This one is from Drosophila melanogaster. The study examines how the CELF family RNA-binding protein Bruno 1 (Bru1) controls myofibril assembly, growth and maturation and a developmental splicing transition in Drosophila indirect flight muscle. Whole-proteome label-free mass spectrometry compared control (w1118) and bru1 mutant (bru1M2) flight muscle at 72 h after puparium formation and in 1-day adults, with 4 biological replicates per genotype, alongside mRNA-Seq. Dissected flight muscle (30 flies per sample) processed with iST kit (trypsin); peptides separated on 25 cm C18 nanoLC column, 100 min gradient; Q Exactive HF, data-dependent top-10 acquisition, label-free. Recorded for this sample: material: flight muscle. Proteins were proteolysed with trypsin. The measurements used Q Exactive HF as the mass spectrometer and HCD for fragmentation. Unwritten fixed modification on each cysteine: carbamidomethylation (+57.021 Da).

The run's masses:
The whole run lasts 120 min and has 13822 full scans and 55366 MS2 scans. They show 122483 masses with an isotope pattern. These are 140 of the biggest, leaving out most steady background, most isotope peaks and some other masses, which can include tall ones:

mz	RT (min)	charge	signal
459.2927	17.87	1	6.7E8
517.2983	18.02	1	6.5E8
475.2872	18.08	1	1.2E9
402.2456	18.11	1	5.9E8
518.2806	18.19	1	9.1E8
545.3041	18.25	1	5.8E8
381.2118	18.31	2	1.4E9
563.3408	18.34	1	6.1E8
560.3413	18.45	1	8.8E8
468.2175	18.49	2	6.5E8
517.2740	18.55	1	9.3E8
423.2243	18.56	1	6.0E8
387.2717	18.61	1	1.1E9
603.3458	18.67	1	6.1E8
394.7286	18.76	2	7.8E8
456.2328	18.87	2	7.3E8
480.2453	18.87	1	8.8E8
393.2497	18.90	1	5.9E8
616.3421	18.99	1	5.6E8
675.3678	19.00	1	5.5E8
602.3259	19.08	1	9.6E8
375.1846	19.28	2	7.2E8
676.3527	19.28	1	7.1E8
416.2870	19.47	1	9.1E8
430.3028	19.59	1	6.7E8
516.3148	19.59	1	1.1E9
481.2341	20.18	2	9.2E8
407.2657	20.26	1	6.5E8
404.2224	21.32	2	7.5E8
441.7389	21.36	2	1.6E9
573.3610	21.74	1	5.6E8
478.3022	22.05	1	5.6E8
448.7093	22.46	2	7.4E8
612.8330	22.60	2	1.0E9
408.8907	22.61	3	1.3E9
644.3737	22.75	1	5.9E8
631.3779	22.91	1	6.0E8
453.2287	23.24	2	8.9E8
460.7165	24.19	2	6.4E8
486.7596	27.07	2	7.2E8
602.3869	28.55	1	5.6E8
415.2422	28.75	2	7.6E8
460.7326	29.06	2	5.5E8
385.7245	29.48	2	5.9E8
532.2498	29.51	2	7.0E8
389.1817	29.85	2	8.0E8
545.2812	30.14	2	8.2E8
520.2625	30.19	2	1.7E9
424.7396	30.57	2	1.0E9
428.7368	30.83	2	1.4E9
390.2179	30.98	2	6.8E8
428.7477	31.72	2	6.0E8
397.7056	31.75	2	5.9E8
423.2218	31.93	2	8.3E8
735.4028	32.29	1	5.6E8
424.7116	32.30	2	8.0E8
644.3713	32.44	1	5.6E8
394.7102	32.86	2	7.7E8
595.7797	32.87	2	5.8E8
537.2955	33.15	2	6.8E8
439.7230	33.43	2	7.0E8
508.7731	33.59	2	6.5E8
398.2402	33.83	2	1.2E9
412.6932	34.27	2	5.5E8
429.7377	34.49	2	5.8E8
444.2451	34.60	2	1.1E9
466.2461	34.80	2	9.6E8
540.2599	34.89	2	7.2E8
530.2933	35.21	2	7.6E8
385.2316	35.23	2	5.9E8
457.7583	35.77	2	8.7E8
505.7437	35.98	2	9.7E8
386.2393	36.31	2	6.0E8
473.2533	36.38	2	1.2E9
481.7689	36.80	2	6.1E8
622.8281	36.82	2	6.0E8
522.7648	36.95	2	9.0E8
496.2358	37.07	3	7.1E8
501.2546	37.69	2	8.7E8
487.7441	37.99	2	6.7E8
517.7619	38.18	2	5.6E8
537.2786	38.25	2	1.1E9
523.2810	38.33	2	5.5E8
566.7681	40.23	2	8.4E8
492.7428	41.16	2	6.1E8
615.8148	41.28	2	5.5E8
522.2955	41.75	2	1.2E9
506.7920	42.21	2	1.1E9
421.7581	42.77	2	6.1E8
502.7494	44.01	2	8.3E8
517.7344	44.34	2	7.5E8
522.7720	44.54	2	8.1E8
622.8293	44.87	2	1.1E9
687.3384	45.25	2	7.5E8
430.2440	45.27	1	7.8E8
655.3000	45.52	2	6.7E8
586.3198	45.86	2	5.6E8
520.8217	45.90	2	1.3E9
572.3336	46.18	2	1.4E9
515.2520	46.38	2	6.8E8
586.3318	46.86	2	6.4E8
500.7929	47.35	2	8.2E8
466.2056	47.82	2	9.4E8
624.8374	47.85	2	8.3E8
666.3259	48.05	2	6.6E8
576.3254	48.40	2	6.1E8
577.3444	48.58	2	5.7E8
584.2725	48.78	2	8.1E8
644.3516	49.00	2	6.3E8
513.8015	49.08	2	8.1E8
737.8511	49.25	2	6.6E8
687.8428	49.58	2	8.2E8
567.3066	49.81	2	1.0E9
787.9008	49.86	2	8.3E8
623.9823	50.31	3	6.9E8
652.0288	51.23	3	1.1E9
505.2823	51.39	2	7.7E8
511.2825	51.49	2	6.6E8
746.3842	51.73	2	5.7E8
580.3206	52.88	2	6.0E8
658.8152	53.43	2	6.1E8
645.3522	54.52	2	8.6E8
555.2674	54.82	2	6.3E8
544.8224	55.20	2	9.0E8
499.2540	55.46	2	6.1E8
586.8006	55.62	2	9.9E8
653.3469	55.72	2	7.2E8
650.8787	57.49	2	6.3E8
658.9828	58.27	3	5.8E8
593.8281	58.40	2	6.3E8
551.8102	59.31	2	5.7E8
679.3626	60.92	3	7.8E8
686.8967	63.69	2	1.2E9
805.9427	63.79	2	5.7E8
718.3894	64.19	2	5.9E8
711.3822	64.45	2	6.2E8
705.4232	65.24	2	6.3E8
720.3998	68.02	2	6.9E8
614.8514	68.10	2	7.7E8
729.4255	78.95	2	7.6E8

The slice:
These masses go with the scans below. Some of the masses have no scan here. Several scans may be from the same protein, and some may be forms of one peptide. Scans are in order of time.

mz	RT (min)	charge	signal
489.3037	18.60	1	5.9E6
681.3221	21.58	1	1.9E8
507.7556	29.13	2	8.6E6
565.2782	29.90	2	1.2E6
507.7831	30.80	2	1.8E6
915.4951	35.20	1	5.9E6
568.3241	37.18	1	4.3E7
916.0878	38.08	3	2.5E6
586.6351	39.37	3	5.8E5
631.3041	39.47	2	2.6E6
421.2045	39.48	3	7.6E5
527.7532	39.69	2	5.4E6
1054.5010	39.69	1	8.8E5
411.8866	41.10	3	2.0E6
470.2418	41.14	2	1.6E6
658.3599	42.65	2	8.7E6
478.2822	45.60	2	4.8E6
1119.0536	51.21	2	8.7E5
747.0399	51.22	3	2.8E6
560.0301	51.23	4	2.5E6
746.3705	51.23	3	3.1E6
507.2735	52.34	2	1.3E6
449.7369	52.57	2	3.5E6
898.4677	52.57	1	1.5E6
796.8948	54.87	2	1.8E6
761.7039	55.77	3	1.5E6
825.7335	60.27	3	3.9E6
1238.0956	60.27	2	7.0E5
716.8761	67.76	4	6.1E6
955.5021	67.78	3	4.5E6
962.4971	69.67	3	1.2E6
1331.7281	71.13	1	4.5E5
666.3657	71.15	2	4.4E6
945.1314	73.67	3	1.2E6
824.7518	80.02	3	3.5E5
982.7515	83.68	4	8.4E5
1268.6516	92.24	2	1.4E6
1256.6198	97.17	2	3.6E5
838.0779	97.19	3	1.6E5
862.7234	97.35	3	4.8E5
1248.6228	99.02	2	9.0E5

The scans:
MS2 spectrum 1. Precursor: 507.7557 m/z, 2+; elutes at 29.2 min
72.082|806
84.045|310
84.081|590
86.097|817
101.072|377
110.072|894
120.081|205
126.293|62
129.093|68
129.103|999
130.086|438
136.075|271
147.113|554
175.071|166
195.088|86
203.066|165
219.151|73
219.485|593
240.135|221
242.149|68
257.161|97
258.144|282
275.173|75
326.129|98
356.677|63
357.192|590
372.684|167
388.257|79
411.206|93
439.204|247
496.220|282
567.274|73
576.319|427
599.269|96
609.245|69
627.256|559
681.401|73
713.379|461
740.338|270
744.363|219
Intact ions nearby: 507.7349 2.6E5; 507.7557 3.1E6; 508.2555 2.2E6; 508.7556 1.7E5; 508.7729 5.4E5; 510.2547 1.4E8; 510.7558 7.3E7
Fragment matches: 147.113 (y1), 275.173 (y2), 388.257 (y3), 576.319 (y5), 713.379 (y6), 357.192 (y6^2), 203.066 (b2), 496.220 (b5), 627.256 (b6), 740.338 (b7), 129.103 (y1-H2O), 130.086 (y1-NH3), 257.161 (y2-H2O), 258.144 (y2-NH3), 609.245 (b6-H2O), 175.071 (a2), 195.088 (internal-HG), 242.149 (internal-IQ), 326.129 (internal-HGM), 72.082 (imm V), 84.045 (imm Q-NH3), 84.081 (imm K-NH3), 86.097 (imm L/I), 101.072 (imm Q), 110.072 (imm H)
Sequence: DSVHGMIQK
Estimated confidence: confident

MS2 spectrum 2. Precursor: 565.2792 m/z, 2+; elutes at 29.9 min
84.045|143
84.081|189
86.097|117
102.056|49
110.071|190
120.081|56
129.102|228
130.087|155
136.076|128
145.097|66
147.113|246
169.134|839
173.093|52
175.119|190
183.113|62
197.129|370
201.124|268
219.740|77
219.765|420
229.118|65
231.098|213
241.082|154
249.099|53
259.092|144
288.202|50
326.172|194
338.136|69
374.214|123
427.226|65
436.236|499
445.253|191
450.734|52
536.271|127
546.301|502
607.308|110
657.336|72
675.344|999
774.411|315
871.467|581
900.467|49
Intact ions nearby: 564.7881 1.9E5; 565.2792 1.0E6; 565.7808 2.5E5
Fragment matches: 175.119 (y1), 374.214 (y3), 445.253 (y4), 546.301 (y5), 675.344 (y6), 774.411 (y7), 871.467 (y8), 436.236 (y8^2), 259.092 (b2), 657.336 (y6-H2O), 427.226 (y8-H2O^2), 241.082 (b2-H2O), 338.136 (b3-H2O), 102.056 (a1), 231.098 (a2), 145.097 (internal-TA-CO), 169.134 (internal-PV-CO), 173.093 (internal-TA), 197.129 (internal-PV), 201.124 (internal-VE-CO), 229.118 (internal-VE), 326.172 (internal-EPV), 84.045 (imm E-H2O)
Sequence: EEPVETAAQR
Estimated confidence: confident

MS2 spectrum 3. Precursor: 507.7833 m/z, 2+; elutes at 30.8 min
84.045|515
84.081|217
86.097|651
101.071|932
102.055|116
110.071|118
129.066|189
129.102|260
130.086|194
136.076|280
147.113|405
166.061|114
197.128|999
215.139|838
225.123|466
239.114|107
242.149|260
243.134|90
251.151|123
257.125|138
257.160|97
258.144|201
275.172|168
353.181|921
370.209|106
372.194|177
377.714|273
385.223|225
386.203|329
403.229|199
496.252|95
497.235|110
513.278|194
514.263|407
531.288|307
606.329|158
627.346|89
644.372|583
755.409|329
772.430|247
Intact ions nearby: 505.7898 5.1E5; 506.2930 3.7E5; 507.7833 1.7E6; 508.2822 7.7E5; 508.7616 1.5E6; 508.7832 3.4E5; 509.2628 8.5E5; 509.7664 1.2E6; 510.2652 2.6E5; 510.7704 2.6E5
Fragment matches: 147.113 (y1), 275.172 (y2), 403.229 (y3), 531.288 (y4), 644.372 (y5), 772.430 (y6), 243.134 (b2), 129.102 (y1-H2O), 130.086 (y1-NH3), 257.160 (y2-H2O), 258.144 (y2-NH3), 386.203 (y3-NH3), 513.278 (y4-H2O), 514.263 (y4-NH3), 627.346 (y5-NH3), 755.409 (y6-NH3), 225.123 (b2-H2O), 353.181 (b3-H2O), 102.055 (a1), 215.139 (a2), 242.149 (internal-LQ), 257.125 (internal-QQ), 370.209 (internal-QLQ), 84.045 (imm E-H2O), 84.081 (imm K-NH3), 86.097 (imm L/I), 101.071 (imm Q)
Sequence: ELQLQQQK
Estimated confidence: confident

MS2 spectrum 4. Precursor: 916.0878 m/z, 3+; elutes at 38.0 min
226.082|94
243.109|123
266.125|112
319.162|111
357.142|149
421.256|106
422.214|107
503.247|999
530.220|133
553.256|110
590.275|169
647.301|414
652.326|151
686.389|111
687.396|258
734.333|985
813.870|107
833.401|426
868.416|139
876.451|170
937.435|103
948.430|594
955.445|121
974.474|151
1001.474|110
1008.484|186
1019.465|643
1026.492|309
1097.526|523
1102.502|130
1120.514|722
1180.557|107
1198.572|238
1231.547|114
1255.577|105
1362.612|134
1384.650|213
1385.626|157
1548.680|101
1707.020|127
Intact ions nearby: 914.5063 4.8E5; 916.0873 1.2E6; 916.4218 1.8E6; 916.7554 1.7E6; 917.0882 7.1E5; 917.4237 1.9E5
Fragment matches: 319.162 (y3), 503.247 (y5), 590.275 (y6), 647.301 (y7), 734.333 (y8), 833.401 (y9), 948.430 (y10), 1019.465 (y11), 1120.514 (y12), 1362.612 (y14), 1548.680 (y16), 421.256 (b4), 868.416 (b9), 955.445 (b10), 1026.492 (b11), 1097.526 (b12), 1198.572 (b13), 813.870 (b17^2), 1102.502 (y12-H2O), 1231.547 (y13-NH3), 937.435 (b10-H2O), 1008.484 (b11-H2O), 1180.557 (b13-H2O), 243.109 (internal-NQ), 357.142 (internal-PSGD)
Sequence: LLGHGSESSSAATGENQTADVSGSPSGDK
Estimated confidence: confident

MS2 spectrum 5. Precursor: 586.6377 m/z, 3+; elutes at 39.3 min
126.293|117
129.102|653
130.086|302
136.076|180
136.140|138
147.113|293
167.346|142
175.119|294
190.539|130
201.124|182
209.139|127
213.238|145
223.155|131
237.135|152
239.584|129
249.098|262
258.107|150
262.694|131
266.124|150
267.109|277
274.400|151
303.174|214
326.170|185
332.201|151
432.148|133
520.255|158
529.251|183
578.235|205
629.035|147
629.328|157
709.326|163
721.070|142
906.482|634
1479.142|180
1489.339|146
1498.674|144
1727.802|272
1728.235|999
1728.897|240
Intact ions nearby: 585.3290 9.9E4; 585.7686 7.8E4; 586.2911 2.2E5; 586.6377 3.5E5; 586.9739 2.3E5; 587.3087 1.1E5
Fragment matches: no assignments
Sequence: not identified

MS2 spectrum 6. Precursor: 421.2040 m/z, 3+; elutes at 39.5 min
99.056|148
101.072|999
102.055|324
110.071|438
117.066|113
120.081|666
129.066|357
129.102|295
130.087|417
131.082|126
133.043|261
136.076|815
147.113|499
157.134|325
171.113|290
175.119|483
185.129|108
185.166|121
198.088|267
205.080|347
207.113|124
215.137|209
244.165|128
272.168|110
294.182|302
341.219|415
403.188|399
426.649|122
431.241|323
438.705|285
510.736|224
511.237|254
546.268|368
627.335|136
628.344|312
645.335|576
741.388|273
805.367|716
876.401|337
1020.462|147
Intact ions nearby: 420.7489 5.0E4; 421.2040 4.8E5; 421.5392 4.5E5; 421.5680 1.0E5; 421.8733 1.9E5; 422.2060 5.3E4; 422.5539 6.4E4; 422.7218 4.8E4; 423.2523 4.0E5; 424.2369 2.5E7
Fragment matches: 147.113 (y1), 294.182 (y2), 431.241 (y3), 546.268 (y4), 645.335 (y5), 805.367 (y6), 403.188 (y6^2), 876.401 (y7), 438.705 (y7^2), 1020.462 (y9), 510.736 (y9^2), 129.066 (b2), 129.102 (y1-H2O), 130.087 (y1-NH3), 101.072 (a2), 157.134 (internal-AL-CO), 171.113 (internal-LG), 185.129 (internal-AL), 110.071 (imm H), 120.081 (imm F), 133.043 (imm C(cam)), 511.237 (y9^2 13C)
Sequence: GALGSACVDHFK
Estimated confidence: confident

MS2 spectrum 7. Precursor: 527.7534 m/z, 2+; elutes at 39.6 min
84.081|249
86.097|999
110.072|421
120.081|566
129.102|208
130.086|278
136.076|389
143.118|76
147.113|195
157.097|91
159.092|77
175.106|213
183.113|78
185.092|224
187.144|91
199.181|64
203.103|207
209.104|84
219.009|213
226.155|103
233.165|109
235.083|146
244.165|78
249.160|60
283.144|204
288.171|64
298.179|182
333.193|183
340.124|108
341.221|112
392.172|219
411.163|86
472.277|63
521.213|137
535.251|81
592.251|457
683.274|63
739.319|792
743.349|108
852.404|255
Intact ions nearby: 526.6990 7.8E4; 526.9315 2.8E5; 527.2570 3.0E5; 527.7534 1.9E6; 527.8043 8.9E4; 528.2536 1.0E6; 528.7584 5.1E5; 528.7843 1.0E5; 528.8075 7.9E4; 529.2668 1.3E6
Fragment matches: 392.172 (y3), 521.213 (y4), 592.251 (y5), 739.319 (y6), 852.404 (y7), 203.103 (b2), 185.092 (b2-H2O), 298.179 (b3-H2O), 175.106 (a2), 86.097 (imm L/I), 120.081 (imm F)
Sequence: TTIFAEGCR
Estimated confidence: confident

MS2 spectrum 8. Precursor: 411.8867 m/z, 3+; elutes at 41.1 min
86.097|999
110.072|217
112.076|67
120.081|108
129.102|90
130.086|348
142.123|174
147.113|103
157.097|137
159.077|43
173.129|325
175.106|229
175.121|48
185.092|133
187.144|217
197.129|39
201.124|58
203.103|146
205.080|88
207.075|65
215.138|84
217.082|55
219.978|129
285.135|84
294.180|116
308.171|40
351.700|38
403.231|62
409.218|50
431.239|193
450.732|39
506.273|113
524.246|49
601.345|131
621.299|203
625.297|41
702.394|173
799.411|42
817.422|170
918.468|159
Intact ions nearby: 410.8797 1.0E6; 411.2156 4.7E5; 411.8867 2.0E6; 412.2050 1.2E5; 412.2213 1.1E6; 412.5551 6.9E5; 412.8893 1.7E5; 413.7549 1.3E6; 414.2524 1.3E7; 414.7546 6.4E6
Fragment matches: 147.113 (y1), 294.180 (y2), 431.239 (y3), 601.345 (y5), 702.394 (y6), 351.700 (y6^2), 817.422 (y7), 409.218 (y7^2), 918.468 (y8), 215.138 (b2), 129.102 (y1-H2O), 130.086 (y1-NH3), 799.411 (y7-H2O), 450.732 (y8-H2O^2), 197.129 (b2-H2O), 187.144 (a2), 159.077 (internal-TG), 175.106 (internal-TT-CO), 185.092 (internal-TT-H2O), 203.103 (internal-TT), 217.082 (internal-TD), 285.135 (internal-HF), 308.171 (internal-GIH), 86.097 (imm L/I), 110.072 (imm H), 120.081 (imm F)
Sequence: ITTTDTGIHFK
Estimated confidence: confident

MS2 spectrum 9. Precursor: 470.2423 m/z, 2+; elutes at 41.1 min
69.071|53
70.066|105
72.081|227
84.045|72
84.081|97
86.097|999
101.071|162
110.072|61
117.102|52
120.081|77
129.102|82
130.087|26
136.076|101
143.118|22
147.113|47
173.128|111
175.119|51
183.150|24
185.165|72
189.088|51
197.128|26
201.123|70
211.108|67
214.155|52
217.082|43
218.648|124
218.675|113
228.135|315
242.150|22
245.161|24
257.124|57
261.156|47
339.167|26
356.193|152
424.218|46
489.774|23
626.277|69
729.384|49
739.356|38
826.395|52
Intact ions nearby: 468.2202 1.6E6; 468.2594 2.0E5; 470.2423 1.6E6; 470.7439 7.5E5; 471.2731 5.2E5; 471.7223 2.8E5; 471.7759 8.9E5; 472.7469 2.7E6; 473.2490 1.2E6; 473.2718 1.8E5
Fragment matches: 147.113 (y1), 261.156 (y2), 424.218 (y3), 626.277 (y5), 739.356 (y6), 826.395 (y7), 201.123 (b2), 129.102 (y1-H2O), 130.087 (y1-NH3), 173.128 (a2), 84.081 (imm K-NH3), 86.097 (imm L/I), 136.076 (imm Y)
Sequence: ISLSDYNK
Estimated confidence: confident

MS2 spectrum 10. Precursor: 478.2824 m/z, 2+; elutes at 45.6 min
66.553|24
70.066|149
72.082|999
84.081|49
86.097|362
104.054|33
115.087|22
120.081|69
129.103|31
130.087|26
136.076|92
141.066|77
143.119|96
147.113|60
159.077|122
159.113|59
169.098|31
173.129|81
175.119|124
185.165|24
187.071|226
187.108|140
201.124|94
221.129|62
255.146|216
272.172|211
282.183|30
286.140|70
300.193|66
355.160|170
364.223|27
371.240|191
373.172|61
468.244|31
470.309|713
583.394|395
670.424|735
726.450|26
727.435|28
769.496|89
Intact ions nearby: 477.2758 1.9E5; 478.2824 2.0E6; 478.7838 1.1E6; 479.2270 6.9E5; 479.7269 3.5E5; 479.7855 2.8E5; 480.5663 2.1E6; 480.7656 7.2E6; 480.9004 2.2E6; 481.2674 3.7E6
Fragment matches: 175.119 (y1), 272.172 (y2), 371.240 (y3), 470.309 (y4), 583.394 (y5), 670.424 (y6), 769.496 (y7), 187.071 (b2), 286.140 (b3), 373.172 (b4), 255.146 (y2-NH3), 355.160 (b4-H2O), 468.244 (b5-H2O), 159.077 (a2), 159.113 (internal-VS-CO), 169.098 (internal-VS-H2O), 173.129 (internal-SI-CO), 187.108 (internal-VS), 201.124 (internal-SI), 282.183 (internal-VSI-H2O), 300.193 (internal-VSI), 70.066 (imm P), 72.082 (imm V), 86.097 (imm L/I)
Sequence: ADVSIVVPR
Estimated confidence: confident

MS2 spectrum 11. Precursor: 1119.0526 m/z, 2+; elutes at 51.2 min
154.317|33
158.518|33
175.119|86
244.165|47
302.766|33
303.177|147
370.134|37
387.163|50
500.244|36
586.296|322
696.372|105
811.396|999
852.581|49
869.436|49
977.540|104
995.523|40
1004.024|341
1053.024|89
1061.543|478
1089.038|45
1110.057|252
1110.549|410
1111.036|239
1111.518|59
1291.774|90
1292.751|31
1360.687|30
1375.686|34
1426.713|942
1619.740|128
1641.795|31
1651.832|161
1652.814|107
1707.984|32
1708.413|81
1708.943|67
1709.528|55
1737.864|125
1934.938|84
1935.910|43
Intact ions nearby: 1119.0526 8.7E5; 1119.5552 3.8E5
Fragment matches: 175.119 (y1), 303.177 (y2), 586.296 (y5), 1426.713 (y12), 1737.864 (y15), 869.436 (y15^2), 1004.024 (y17^2), 1061.543 (y18^2), 387.163 (b3), 500.244 (b4), 696.372 (b6), 811.396 (b7), 1651.832 (b14), 1934.938 (b17), 995.523 (y17-NH3^2), 1053.024 (y18-NH3^2), 370.134 (b3-NH3), 1110.057 (p-H2O^2), 1110.549 (p-NH3^2)
Sequence: DDRIPVDHNLALYEGPEQR
Estimated confidence: confident

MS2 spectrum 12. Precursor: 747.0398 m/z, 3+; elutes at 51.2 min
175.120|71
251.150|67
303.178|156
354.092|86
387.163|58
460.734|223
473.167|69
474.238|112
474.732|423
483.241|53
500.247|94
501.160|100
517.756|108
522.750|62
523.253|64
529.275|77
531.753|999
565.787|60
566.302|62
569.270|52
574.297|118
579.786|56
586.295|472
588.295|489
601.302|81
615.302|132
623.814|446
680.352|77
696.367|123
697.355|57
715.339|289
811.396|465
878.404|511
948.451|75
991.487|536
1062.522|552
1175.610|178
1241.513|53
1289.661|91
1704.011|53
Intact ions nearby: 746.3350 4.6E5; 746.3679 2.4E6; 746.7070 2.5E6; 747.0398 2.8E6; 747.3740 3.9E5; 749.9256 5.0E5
Fragment matches: 175.120 (y1), 303.178 (y2), 529.275 (y4), 586.295 (y5), 715.339 (y6), 878.404 (y7), 991.487 (y8), 1062.522 (y9), 1175.610 (y10), 1289.661 (y11), 387.163 (b3), 500.247 (b4), 696.367 (b6), 811.396 (b7), 948.451 (b8), 474.732 (b8^2), 531.753 (b9^2), 588.295 (b10^2), 623.814 (b11^2), 680.352 (b12^2), 569.270 (y5-NH3), 523.253 (y9-NH3^2), 522.750 (b9-H2O^2), 579.786 (b10-NH3^2), 615.302 (b11-NH3^2)
Sequence: DDRIPVDHNLALYEGPEQR picked at isotope +2
Estimated confidence: confident

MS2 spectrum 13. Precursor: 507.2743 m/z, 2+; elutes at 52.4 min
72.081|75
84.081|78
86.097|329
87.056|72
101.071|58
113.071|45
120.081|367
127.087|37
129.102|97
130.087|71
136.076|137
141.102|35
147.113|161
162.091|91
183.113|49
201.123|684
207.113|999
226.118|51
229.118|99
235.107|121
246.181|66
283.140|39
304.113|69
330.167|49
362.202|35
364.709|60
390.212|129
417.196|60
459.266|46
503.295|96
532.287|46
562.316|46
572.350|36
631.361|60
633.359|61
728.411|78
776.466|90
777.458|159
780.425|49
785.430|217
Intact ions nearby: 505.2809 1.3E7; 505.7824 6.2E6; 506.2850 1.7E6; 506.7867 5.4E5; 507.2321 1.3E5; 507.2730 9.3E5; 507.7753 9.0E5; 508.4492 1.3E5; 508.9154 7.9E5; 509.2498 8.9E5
Fragment matches: 147.113 (y1), 390.212 (y3), 503.295 (y4), 631.361 (y5), 728.411 (y6), 364.709 (y6^2), 785.430 (y7), 229.118 (b2), 129.102 (y1-H2O), 130.087 (y1-NH3), 201.123 (a2), 283.140 (internal-GPQ), 84.081 (imm K-NH3), 86.097 (imm L/I), 101.071 (imm Q)
Sequence: DLGPQIGWK
Estimated confidence: confident

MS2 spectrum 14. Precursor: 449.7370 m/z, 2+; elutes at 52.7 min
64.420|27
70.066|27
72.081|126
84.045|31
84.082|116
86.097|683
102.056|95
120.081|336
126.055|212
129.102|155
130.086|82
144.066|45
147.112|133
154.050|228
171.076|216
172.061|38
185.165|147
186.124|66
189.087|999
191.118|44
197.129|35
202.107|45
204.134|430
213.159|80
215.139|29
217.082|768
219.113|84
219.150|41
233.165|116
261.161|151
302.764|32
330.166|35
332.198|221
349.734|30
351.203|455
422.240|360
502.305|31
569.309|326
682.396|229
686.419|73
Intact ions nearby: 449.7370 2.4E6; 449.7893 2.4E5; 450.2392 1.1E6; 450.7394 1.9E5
Fragment matches: 147.112 (y1), 204.134 (y2), 351.203 (y3), 422.240 (y4), 569.309 (y5), 682.396 (y6), 217.082 (b2), 330.166 (b3), 129.102 (y1-H2O), 130.086 (y1-NH3), 186.124 (y2-H2O), 189.087 (a2), 191.118 (internal-FA-CO), 219.113 (internal-FA), 233.165 (internal-LF-CO), 261.161 (internal-LF), 332.198 (internal-LFA), 84.045 (imm E-H2O), 84.082 (imm K-NH3), 86.097 (imm L/I), 102.056 (imm E), 120.081 (imm F)
Sequence: SELFAFGK
Estimated confidence: confident

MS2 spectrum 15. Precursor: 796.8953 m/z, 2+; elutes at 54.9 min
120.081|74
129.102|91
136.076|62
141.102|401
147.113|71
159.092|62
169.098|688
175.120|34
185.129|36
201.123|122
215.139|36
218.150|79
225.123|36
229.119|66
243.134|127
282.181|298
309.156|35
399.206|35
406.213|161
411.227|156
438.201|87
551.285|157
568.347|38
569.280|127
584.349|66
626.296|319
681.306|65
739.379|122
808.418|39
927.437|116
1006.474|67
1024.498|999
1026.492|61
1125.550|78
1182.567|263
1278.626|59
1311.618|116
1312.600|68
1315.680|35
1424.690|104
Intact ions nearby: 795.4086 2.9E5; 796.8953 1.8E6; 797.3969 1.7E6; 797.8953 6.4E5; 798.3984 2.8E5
Fragment matches: 147.113 (y1), 218.150 (y2), 406.213 (y4), 569.280 (y5), 626.296 (y6), 739.379 (y7), 927.437 (y9), 1125.550 (y11), 1182.567 (y12), 1311.618 (y13), 1424.690 (y14), 169.098 (b2), 282.181 (b3), 411.227 (b4), 1024.498 (b11), 129.102 (y1-H2O), 201.123 (y2-NH3), 551.285 (b6-H2O), 141.102 (a2), 185.129 (internal-AL), 215.139 (internal-LE-CO), 225.123 (internal-LE-H2O), 243.134 (internal-LE), 399.206 (internal-PGMI), 136.076 (imm Y)
Sequence: PALEGTPGMIGYGMAK
Estimated confidence: confident

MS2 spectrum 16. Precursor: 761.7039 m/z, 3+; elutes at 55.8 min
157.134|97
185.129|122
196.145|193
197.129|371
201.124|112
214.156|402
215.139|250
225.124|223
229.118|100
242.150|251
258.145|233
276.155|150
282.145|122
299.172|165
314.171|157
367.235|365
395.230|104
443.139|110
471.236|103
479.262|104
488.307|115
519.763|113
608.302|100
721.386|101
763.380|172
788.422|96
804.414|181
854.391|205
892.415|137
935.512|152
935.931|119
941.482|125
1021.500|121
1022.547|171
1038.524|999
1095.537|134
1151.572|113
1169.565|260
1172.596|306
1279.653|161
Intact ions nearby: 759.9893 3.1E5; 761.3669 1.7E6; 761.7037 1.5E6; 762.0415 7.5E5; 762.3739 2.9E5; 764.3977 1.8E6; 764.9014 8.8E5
Fragment matches: 276.155 (y2), 488.307 (y4), 804.414 (y7), 941.482 (y8), 471.236 (y8^2), 1038.524 (y9), 519.763 (y9^2), 1169.565 (y10), 763.380 (y13^2), 935.931 (y16^2), 242.150 (b2), 299.172 (b3), 258.145 (y2-H2O), 1021.500 (y9-NH3), 1151.572 (y10-H2O), 225.124 (b2-NH3), 282.145 (b3-NH3), 395.230 (b4-NH3), 854.391 (b8-H2O), 1095.537 (b10-H2O), 214.156 (a2), 201.124 (internal-DL-CO), 229.118 (internal-DL)
Sequence: QLGIEESDLQMPHNSDLVEK picked at isotope +1
Estimated confidence: confident

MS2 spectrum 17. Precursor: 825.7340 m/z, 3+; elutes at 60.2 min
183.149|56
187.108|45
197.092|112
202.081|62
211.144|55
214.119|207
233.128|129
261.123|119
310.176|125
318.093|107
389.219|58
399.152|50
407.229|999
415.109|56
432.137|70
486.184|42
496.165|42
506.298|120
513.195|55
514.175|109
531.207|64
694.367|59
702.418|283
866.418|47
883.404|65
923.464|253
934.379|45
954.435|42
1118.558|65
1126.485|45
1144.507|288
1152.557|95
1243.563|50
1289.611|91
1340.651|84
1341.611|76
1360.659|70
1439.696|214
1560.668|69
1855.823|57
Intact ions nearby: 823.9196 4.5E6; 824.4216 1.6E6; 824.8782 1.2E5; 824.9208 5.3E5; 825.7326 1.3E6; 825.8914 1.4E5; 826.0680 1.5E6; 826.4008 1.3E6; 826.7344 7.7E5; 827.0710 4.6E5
Fragment matches: 310.176 (y2), 407.229 (y3), 506.298 (y4), 702.418 (y6), 1152.557 (y10), 1289.611 (y11), 1360.659 (y12), 923.464 (y16^2), 214.119 (b2), 531.207 (b5), 389.219 (y3-H2O), 866.418 (y15-NH3^2), 197.092 (b2-NH3), 399.152 (b4-NH3), 513.195 (b5-H2O), 514.175 (b5-NH3), 183.149 (internal-PI-CO), 202.081 (internal-NS), 211.144 (internal-PI), 233.128 (internal-PY-CO), 261.123 (internal-PY), 318.093 (internal-SDD), 432.137 (internal-NSDD), 694.367 (internal-PIFQAH)
Sequence: VNSDDVPIFQAHGDYDPVVPYK
Estimated confidence: probable

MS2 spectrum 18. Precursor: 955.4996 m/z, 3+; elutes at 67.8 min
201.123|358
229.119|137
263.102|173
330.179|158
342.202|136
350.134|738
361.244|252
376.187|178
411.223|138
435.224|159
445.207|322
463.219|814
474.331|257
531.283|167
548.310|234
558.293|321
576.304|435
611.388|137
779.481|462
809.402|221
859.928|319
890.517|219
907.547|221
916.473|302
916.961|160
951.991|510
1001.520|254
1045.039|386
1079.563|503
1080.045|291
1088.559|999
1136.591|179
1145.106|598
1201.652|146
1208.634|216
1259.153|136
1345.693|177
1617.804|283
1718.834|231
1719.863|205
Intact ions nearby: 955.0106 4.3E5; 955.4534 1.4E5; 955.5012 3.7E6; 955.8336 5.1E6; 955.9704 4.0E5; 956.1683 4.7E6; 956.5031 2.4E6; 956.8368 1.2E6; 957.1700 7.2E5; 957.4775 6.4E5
Fragment matches: 361.244 (y3), 474.331 (y4), 611.388 (y5), 779.481 (y7), 907.547 (y8), 1208.634 (y11), 1345.693 (y12), 1617.804 (y15), 809.402 (y15^2), 1718.834 (y16), 859.928 (y16^2), 916.473 (y17^2), 951.991 (y18^2), 1001.520 (y19^2), 1045.039 (y20^2), 1088.559 (y21^2), 1145.106 (y22^2), 1201.652 (y23^2), 1259.153 (y24^2), 201.123 (b2), 463.219 (b4), 576.304 (b5), 890.517 (y8-NH3), 531.283 (y10-H2O^2), 1080.045 (y21-NH3^2), 1136.591 (y22-NH3^2), 330.179 (b3-H2O), 445.207 (b4-H2O), 558.293 (b5-H2O), 435.224 (a4), 548.310 (a5), 229.119 (internal-DL), 263.102 (internal-FD), 342.202 (internal-DLL), 350.134 (internal-SFD), 376.187 (internal-FDL)
Sequence: ISFDLLSSVALTGTNHEGDQPAHLTLK
Estimated confidence: confident

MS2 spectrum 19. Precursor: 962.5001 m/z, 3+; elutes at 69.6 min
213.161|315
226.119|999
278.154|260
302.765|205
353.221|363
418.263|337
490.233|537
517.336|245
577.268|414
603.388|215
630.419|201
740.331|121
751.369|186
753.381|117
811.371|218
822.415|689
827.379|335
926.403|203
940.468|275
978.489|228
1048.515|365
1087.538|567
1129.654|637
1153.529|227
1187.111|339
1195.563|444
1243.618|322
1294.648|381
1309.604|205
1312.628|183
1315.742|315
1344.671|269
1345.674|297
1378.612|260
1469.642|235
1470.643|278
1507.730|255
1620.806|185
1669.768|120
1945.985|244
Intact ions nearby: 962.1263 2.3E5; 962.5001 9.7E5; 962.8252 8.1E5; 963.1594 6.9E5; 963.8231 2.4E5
Fragment matches: no assignments
Sequence: unknown

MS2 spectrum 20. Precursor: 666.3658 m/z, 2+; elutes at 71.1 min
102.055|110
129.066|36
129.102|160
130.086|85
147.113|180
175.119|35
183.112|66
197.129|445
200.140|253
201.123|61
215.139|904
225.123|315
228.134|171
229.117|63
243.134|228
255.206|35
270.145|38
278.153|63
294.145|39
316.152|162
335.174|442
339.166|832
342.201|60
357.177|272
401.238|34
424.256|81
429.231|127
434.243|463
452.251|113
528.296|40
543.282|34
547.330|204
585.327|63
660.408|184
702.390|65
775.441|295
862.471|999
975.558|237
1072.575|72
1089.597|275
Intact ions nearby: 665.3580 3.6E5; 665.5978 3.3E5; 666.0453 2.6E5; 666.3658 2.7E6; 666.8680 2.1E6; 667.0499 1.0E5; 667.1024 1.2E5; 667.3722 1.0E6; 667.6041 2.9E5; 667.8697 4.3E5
Fragment matches: 147.113 (y1), 278.153 (y2), 335.174 (y3), 434.243 (y4), 547.330 (y5), 660.408 (y6), 775.441 (y7), 862.471 (y8), 975.558 (y9), 1089.597 (y10), 243.134 (b2), 357.177 (b3), 129.102 (y1-H2O), 130.086 (y1-NH3), 1072.575 (y10-NH3), 225.123 (b2-H2O), 339.166 (b3-H2O), 452.251 (b4-H2O), 102.055 (a1), 215.139 (a2), 183.112 (internal-LS-H2O), 200.140 (internal-LN-CO), 201.123 (internal-LS), 228.134 (internal-LN), 229.117 (internal-DI), 316.152 (internal-LSD), 342.201 (internal-DII), 429.231 (internal-LSDI)
Sequence: ELNLSDIIVGMK
Estimated confidence: confident

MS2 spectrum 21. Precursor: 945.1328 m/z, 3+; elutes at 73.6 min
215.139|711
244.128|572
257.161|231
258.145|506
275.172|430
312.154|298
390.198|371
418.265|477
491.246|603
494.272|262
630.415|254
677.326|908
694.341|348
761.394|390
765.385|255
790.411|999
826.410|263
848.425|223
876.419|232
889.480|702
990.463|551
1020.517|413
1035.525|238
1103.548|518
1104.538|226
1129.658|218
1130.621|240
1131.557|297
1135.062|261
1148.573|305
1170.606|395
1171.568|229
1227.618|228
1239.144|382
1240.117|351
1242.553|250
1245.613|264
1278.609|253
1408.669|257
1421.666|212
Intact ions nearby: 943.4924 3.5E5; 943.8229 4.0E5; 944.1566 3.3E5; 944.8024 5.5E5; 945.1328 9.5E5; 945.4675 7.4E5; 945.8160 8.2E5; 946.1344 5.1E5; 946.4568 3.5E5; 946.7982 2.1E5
Fragment matches: 275.172 (y2), 390.198 (y3), 491.246 (y4), 677.326 (y5), 790.411 (y6), 889.480 (y7), 1020.517 (y8), 1148.573 (y9), 1245.613 (b12), 1408.669 (b13), 1171.568 (b20^2), 257.161 (y2-H2O), 258.145 (y2-NH3), 312.154 (b3-H2O), 848.425 (b8-H2O), 1227.618 (b12-H2O), 215.139 (a2)
Sequence: ELSLQASHPPANYFEQMVLWTDQK picked at isotope +1
Estimated confidence: probable

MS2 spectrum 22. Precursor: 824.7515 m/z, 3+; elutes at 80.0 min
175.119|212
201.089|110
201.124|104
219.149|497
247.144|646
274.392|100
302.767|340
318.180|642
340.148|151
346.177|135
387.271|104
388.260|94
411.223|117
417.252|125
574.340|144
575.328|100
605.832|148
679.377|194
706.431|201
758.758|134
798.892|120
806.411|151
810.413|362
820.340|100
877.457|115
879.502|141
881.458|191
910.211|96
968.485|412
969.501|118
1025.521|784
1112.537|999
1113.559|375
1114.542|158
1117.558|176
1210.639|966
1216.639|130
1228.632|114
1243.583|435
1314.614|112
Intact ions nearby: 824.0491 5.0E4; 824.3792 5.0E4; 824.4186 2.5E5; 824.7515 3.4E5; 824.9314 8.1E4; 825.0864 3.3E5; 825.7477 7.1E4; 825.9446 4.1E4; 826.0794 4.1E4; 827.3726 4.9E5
Fragment matches: no assignments
Sequence: no confident match

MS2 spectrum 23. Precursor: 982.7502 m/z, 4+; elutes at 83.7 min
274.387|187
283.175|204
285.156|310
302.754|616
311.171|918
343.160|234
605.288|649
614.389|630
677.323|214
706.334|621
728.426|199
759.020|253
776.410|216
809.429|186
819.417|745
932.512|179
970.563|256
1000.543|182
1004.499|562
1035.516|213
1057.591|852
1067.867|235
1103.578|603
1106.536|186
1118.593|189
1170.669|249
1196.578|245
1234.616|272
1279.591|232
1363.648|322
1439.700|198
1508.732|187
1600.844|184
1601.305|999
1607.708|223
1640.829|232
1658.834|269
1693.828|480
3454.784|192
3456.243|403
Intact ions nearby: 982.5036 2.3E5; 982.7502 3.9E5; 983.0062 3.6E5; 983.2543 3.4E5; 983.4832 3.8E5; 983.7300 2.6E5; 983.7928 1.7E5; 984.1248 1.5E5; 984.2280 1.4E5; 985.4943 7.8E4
Fragment matches: no assignments
Sequence: no peptide assigned

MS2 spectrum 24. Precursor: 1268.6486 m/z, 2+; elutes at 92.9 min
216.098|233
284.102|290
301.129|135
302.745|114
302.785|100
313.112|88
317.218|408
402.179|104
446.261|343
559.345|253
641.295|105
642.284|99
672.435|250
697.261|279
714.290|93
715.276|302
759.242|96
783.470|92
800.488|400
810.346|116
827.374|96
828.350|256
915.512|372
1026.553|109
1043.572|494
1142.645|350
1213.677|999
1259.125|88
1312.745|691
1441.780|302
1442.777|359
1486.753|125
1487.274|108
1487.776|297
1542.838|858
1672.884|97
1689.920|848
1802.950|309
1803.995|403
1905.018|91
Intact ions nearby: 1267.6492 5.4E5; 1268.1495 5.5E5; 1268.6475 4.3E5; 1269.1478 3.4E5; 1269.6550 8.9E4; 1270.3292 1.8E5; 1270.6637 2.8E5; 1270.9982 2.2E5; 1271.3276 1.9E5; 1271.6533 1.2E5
Fragment matches: no assignments
Sequence: no peptide assigned
Part of the spectrum fits: WNTDNTLFTEVAVQDQLLEGLK, charge 2, m/z 1267.65; its peaks: 301.129 (b2), 317.218 (y3), 402.179 (b3), 446.261 (y4), 559.345 (y5), 800.488 (y7), 915.512 (y8), 1043.572 (y9), 1142.645 (y10), 1213.677 (y11), 1312.745 (y12), 1542.838 (y14)

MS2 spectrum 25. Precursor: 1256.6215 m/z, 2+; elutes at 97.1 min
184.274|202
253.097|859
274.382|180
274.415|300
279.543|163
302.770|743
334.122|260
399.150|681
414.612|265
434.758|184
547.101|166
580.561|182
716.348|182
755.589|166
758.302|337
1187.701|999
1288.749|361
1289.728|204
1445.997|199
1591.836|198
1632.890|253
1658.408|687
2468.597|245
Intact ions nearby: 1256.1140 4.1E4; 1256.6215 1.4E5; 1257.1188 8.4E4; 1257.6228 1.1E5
Fragment matches: 1187.701 (y11), 1288.749 (y12), 1632.890 (y15), 334.122 (b2), 399.150 (internal-PDAD)
Sequence: WM[Oxidation]PDADFGTWTPLTEVAGLFLK picked at isotope +1
Estimated confidence: possible

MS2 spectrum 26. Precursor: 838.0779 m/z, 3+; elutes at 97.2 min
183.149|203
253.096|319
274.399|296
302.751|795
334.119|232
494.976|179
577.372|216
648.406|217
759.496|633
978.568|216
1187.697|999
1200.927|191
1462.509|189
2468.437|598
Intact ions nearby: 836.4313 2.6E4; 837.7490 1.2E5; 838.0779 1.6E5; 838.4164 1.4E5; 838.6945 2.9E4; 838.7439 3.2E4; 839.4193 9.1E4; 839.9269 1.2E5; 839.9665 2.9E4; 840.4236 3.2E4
Fragment matches: 577.372 (y5), 648.406 (y6), 1187.697 (y11), 334.119 (b2)
Sequence: WM[Oxidation]PDADFGTWTPLTEVAGLFLK picked at isotope +1
Estimated confidence: possible

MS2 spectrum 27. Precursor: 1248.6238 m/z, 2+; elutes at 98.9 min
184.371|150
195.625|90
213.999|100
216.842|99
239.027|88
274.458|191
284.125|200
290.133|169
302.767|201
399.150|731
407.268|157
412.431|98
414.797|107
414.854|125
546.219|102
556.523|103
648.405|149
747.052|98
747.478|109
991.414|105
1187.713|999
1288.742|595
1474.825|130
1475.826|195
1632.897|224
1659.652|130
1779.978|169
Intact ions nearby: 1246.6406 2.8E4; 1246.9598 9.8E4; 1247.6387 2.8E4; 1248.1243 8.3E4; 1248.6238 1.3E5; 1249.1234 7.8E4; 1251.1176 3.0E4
Fragment matches: 407.268 (y3), 648.405 (y6), 747.478 (y7), 1187.713 (y11), 1288.742 (y12), 1474.825 (y13), 1632.897 (y15), 1779.978 (y16), 290.133 (a2), 284.125 (internal-PDA), 399.150 (internal-PDAD), 546.219 (internal-PDADF), 1475.826 (y13 13C)
Sequence: WMPDADFGTWTPLTEVAGLFLK picked at isotope +1
Estimated confidence: probable

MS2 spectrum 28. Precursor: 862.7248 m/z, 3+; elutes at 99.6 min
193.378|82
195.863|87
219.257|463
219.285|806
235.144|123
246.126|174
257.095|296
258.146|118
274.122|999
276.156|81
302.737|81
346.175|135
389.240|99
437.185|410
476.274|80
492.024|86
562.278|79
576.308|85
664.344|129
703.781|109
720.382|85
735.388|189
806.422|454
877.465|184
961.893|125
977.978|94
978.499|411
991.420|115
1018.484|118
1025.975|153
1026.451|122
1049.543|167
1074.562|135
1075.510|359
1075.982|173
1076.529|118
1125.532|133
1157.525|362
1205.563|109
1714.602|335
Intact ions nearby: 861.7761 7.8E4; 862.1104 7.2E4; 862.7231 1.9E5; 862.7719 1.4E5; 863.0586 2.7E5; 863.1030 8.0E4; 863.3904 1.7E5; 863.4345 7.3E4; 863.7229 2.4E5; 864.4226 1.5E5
Fragment matches: no assignments
Sequence: none found

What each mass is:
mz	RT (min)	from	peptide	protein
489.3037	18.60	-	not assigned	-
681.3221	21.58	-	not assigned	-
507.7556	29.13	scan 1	DSVHGMIQK	palmitoyl-protein hydrolase (C0PV64)
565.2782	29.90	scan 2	EEPVETAAQR	mRpS31
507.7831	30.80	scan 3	ELQLQQQK	alt
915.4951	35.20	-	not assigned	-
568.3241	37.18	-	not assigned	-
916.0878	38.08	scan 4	LLGHGSESSSAATGENQTADVSGSPSGDK	a variant or close relative of mRpS31
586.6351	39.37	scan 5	not assigned	-
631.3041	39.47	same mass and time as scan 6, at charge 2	GALGSACVDHFK	Dhpr
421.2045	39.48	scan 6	GALGSACVDHFK	Dhpr
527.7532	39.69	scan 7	TTIFAEGCR	Etf-QO
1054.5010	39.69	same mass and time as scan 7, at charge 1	TTIFAEGCR	Etf-QO
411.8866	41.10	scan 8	ITTTDTGIHFK	ringer
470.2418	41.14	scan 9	ISLSDYNK	ringer
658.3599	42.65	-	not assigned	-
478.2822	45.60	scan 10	ADVSIVVPR	Dhpr
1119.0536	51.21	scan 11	DDRIPVDHNLALYEGPEQR	Etf-QO
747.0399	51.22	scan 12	DDRIPVDHNLALYEGPEQR picked at isotope +2	Etf-QO
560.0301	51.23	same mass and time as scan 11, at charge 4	DDRIPVDHNLALYEGPEQR	Etf-QO
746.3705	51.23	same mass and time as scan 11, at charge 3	DDRIPVDHNLALYEGPEQR	Etf-QO
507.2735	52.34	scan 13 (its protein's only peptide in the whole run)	DLGPQIGWK	Sc2-RA (rests on one peptide)
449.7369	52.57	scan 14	SELFAFGK	mRpL44
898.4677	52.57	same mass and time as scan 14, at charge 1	SELFAFGK	mRpL44
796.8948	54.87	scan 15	PALEGTPGMIGYGMAK	Dhpr
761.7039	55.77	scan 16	QLGIEESDLQMPHNSDLVEK picked at isotope +1	mRpL44
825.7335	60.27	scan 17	VNSDDVPIFQAHGDYDPVVPYK	palmitoyl-protein hydrolase (C0PV64)
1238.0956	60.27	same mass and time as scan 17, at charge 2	VNSDDVPIFQAHGDYDPVVPYK	palmitoyl-protein hydrolase (C0PV64)
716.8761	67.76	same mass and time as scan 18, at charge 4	ISFDLLSSVALTGTNHEGDQPAHLTLK	Etf-QO
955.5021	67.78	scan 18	ISFDLLSSVALTGTNHEGDQPAHLTLK	Etf-QO
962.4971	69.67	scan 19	not assigned	-
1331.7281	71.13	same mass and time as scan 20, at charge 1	ELNLSDIIVGMK	mRpS31
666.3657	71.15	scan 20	ELNLSDIIVGMK	mRpS31
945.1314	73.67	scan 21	ELSLQASHPPANYFEQMVLWTDQK picked at isotope +1	mRpS31
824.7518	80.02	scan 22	not assigned	-
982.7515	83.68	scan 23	not assigned	-
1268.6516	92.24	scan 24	not assigned	-
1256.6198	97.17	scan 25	WM[Oxidation]PDADFGTWTPLTEVAGLFLK picked at isotope +1 (uncertain)	Dhpr, if the peptide is right
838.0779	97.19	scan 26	WM[Oxidation]PDADFGTWTPLTEVAGLFLK picked at isotope +1 (uncertain)	Dhpr, if the peptide is right
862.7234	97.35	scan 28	not assigned	-
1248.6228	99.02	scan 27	WMPDADFGTWTPLTEVAGLFLK picked at isotope +1	Dhpr

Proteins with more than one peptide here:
- Scans 1 and 17: 2 peptides of palmitoyl-protein hydrolase (CG18815-RA, C0PV64). These scans cover residues 87-95 and 150-171 of its 279 residues.
- Scans 2, 4, 20 and 21: 4 peptides of Small ribosomal subunit protein mS31 (mRpS31, Q95S88) or of its close relatives.
- Scans 6, 10, 15 and 27: 4 peptides of Dihydropteridine reductase (Dhpr, Q9VSU6). These scans cover residues 13-24, 41-49, 131-146 and 185-206 of its 235 residues. Scans 25 and 26 may belong here too.
- Scans 7, 11, 12 and 18: 3 peptides of Electron transfer flavoprotein-ubiquinone oxidoreductase (Etf-QO, Q7JWF1). These scans cover residues 230-238 and 501-546 of its 604 residues.
- Scans 8 and 9: 2 peptides of Tubulin polymerization-promoting protein homolog (ringer, Q9VV43). These scans cover residues 76-86 and 93-100 of its 192 residues.
- Scans 14 and 16: 2 peptides of Large ribosomal subunit protein mL44 (mRpL44, Q7K141). These scans cover residues 78-85 and 115-134 of its 334 residues.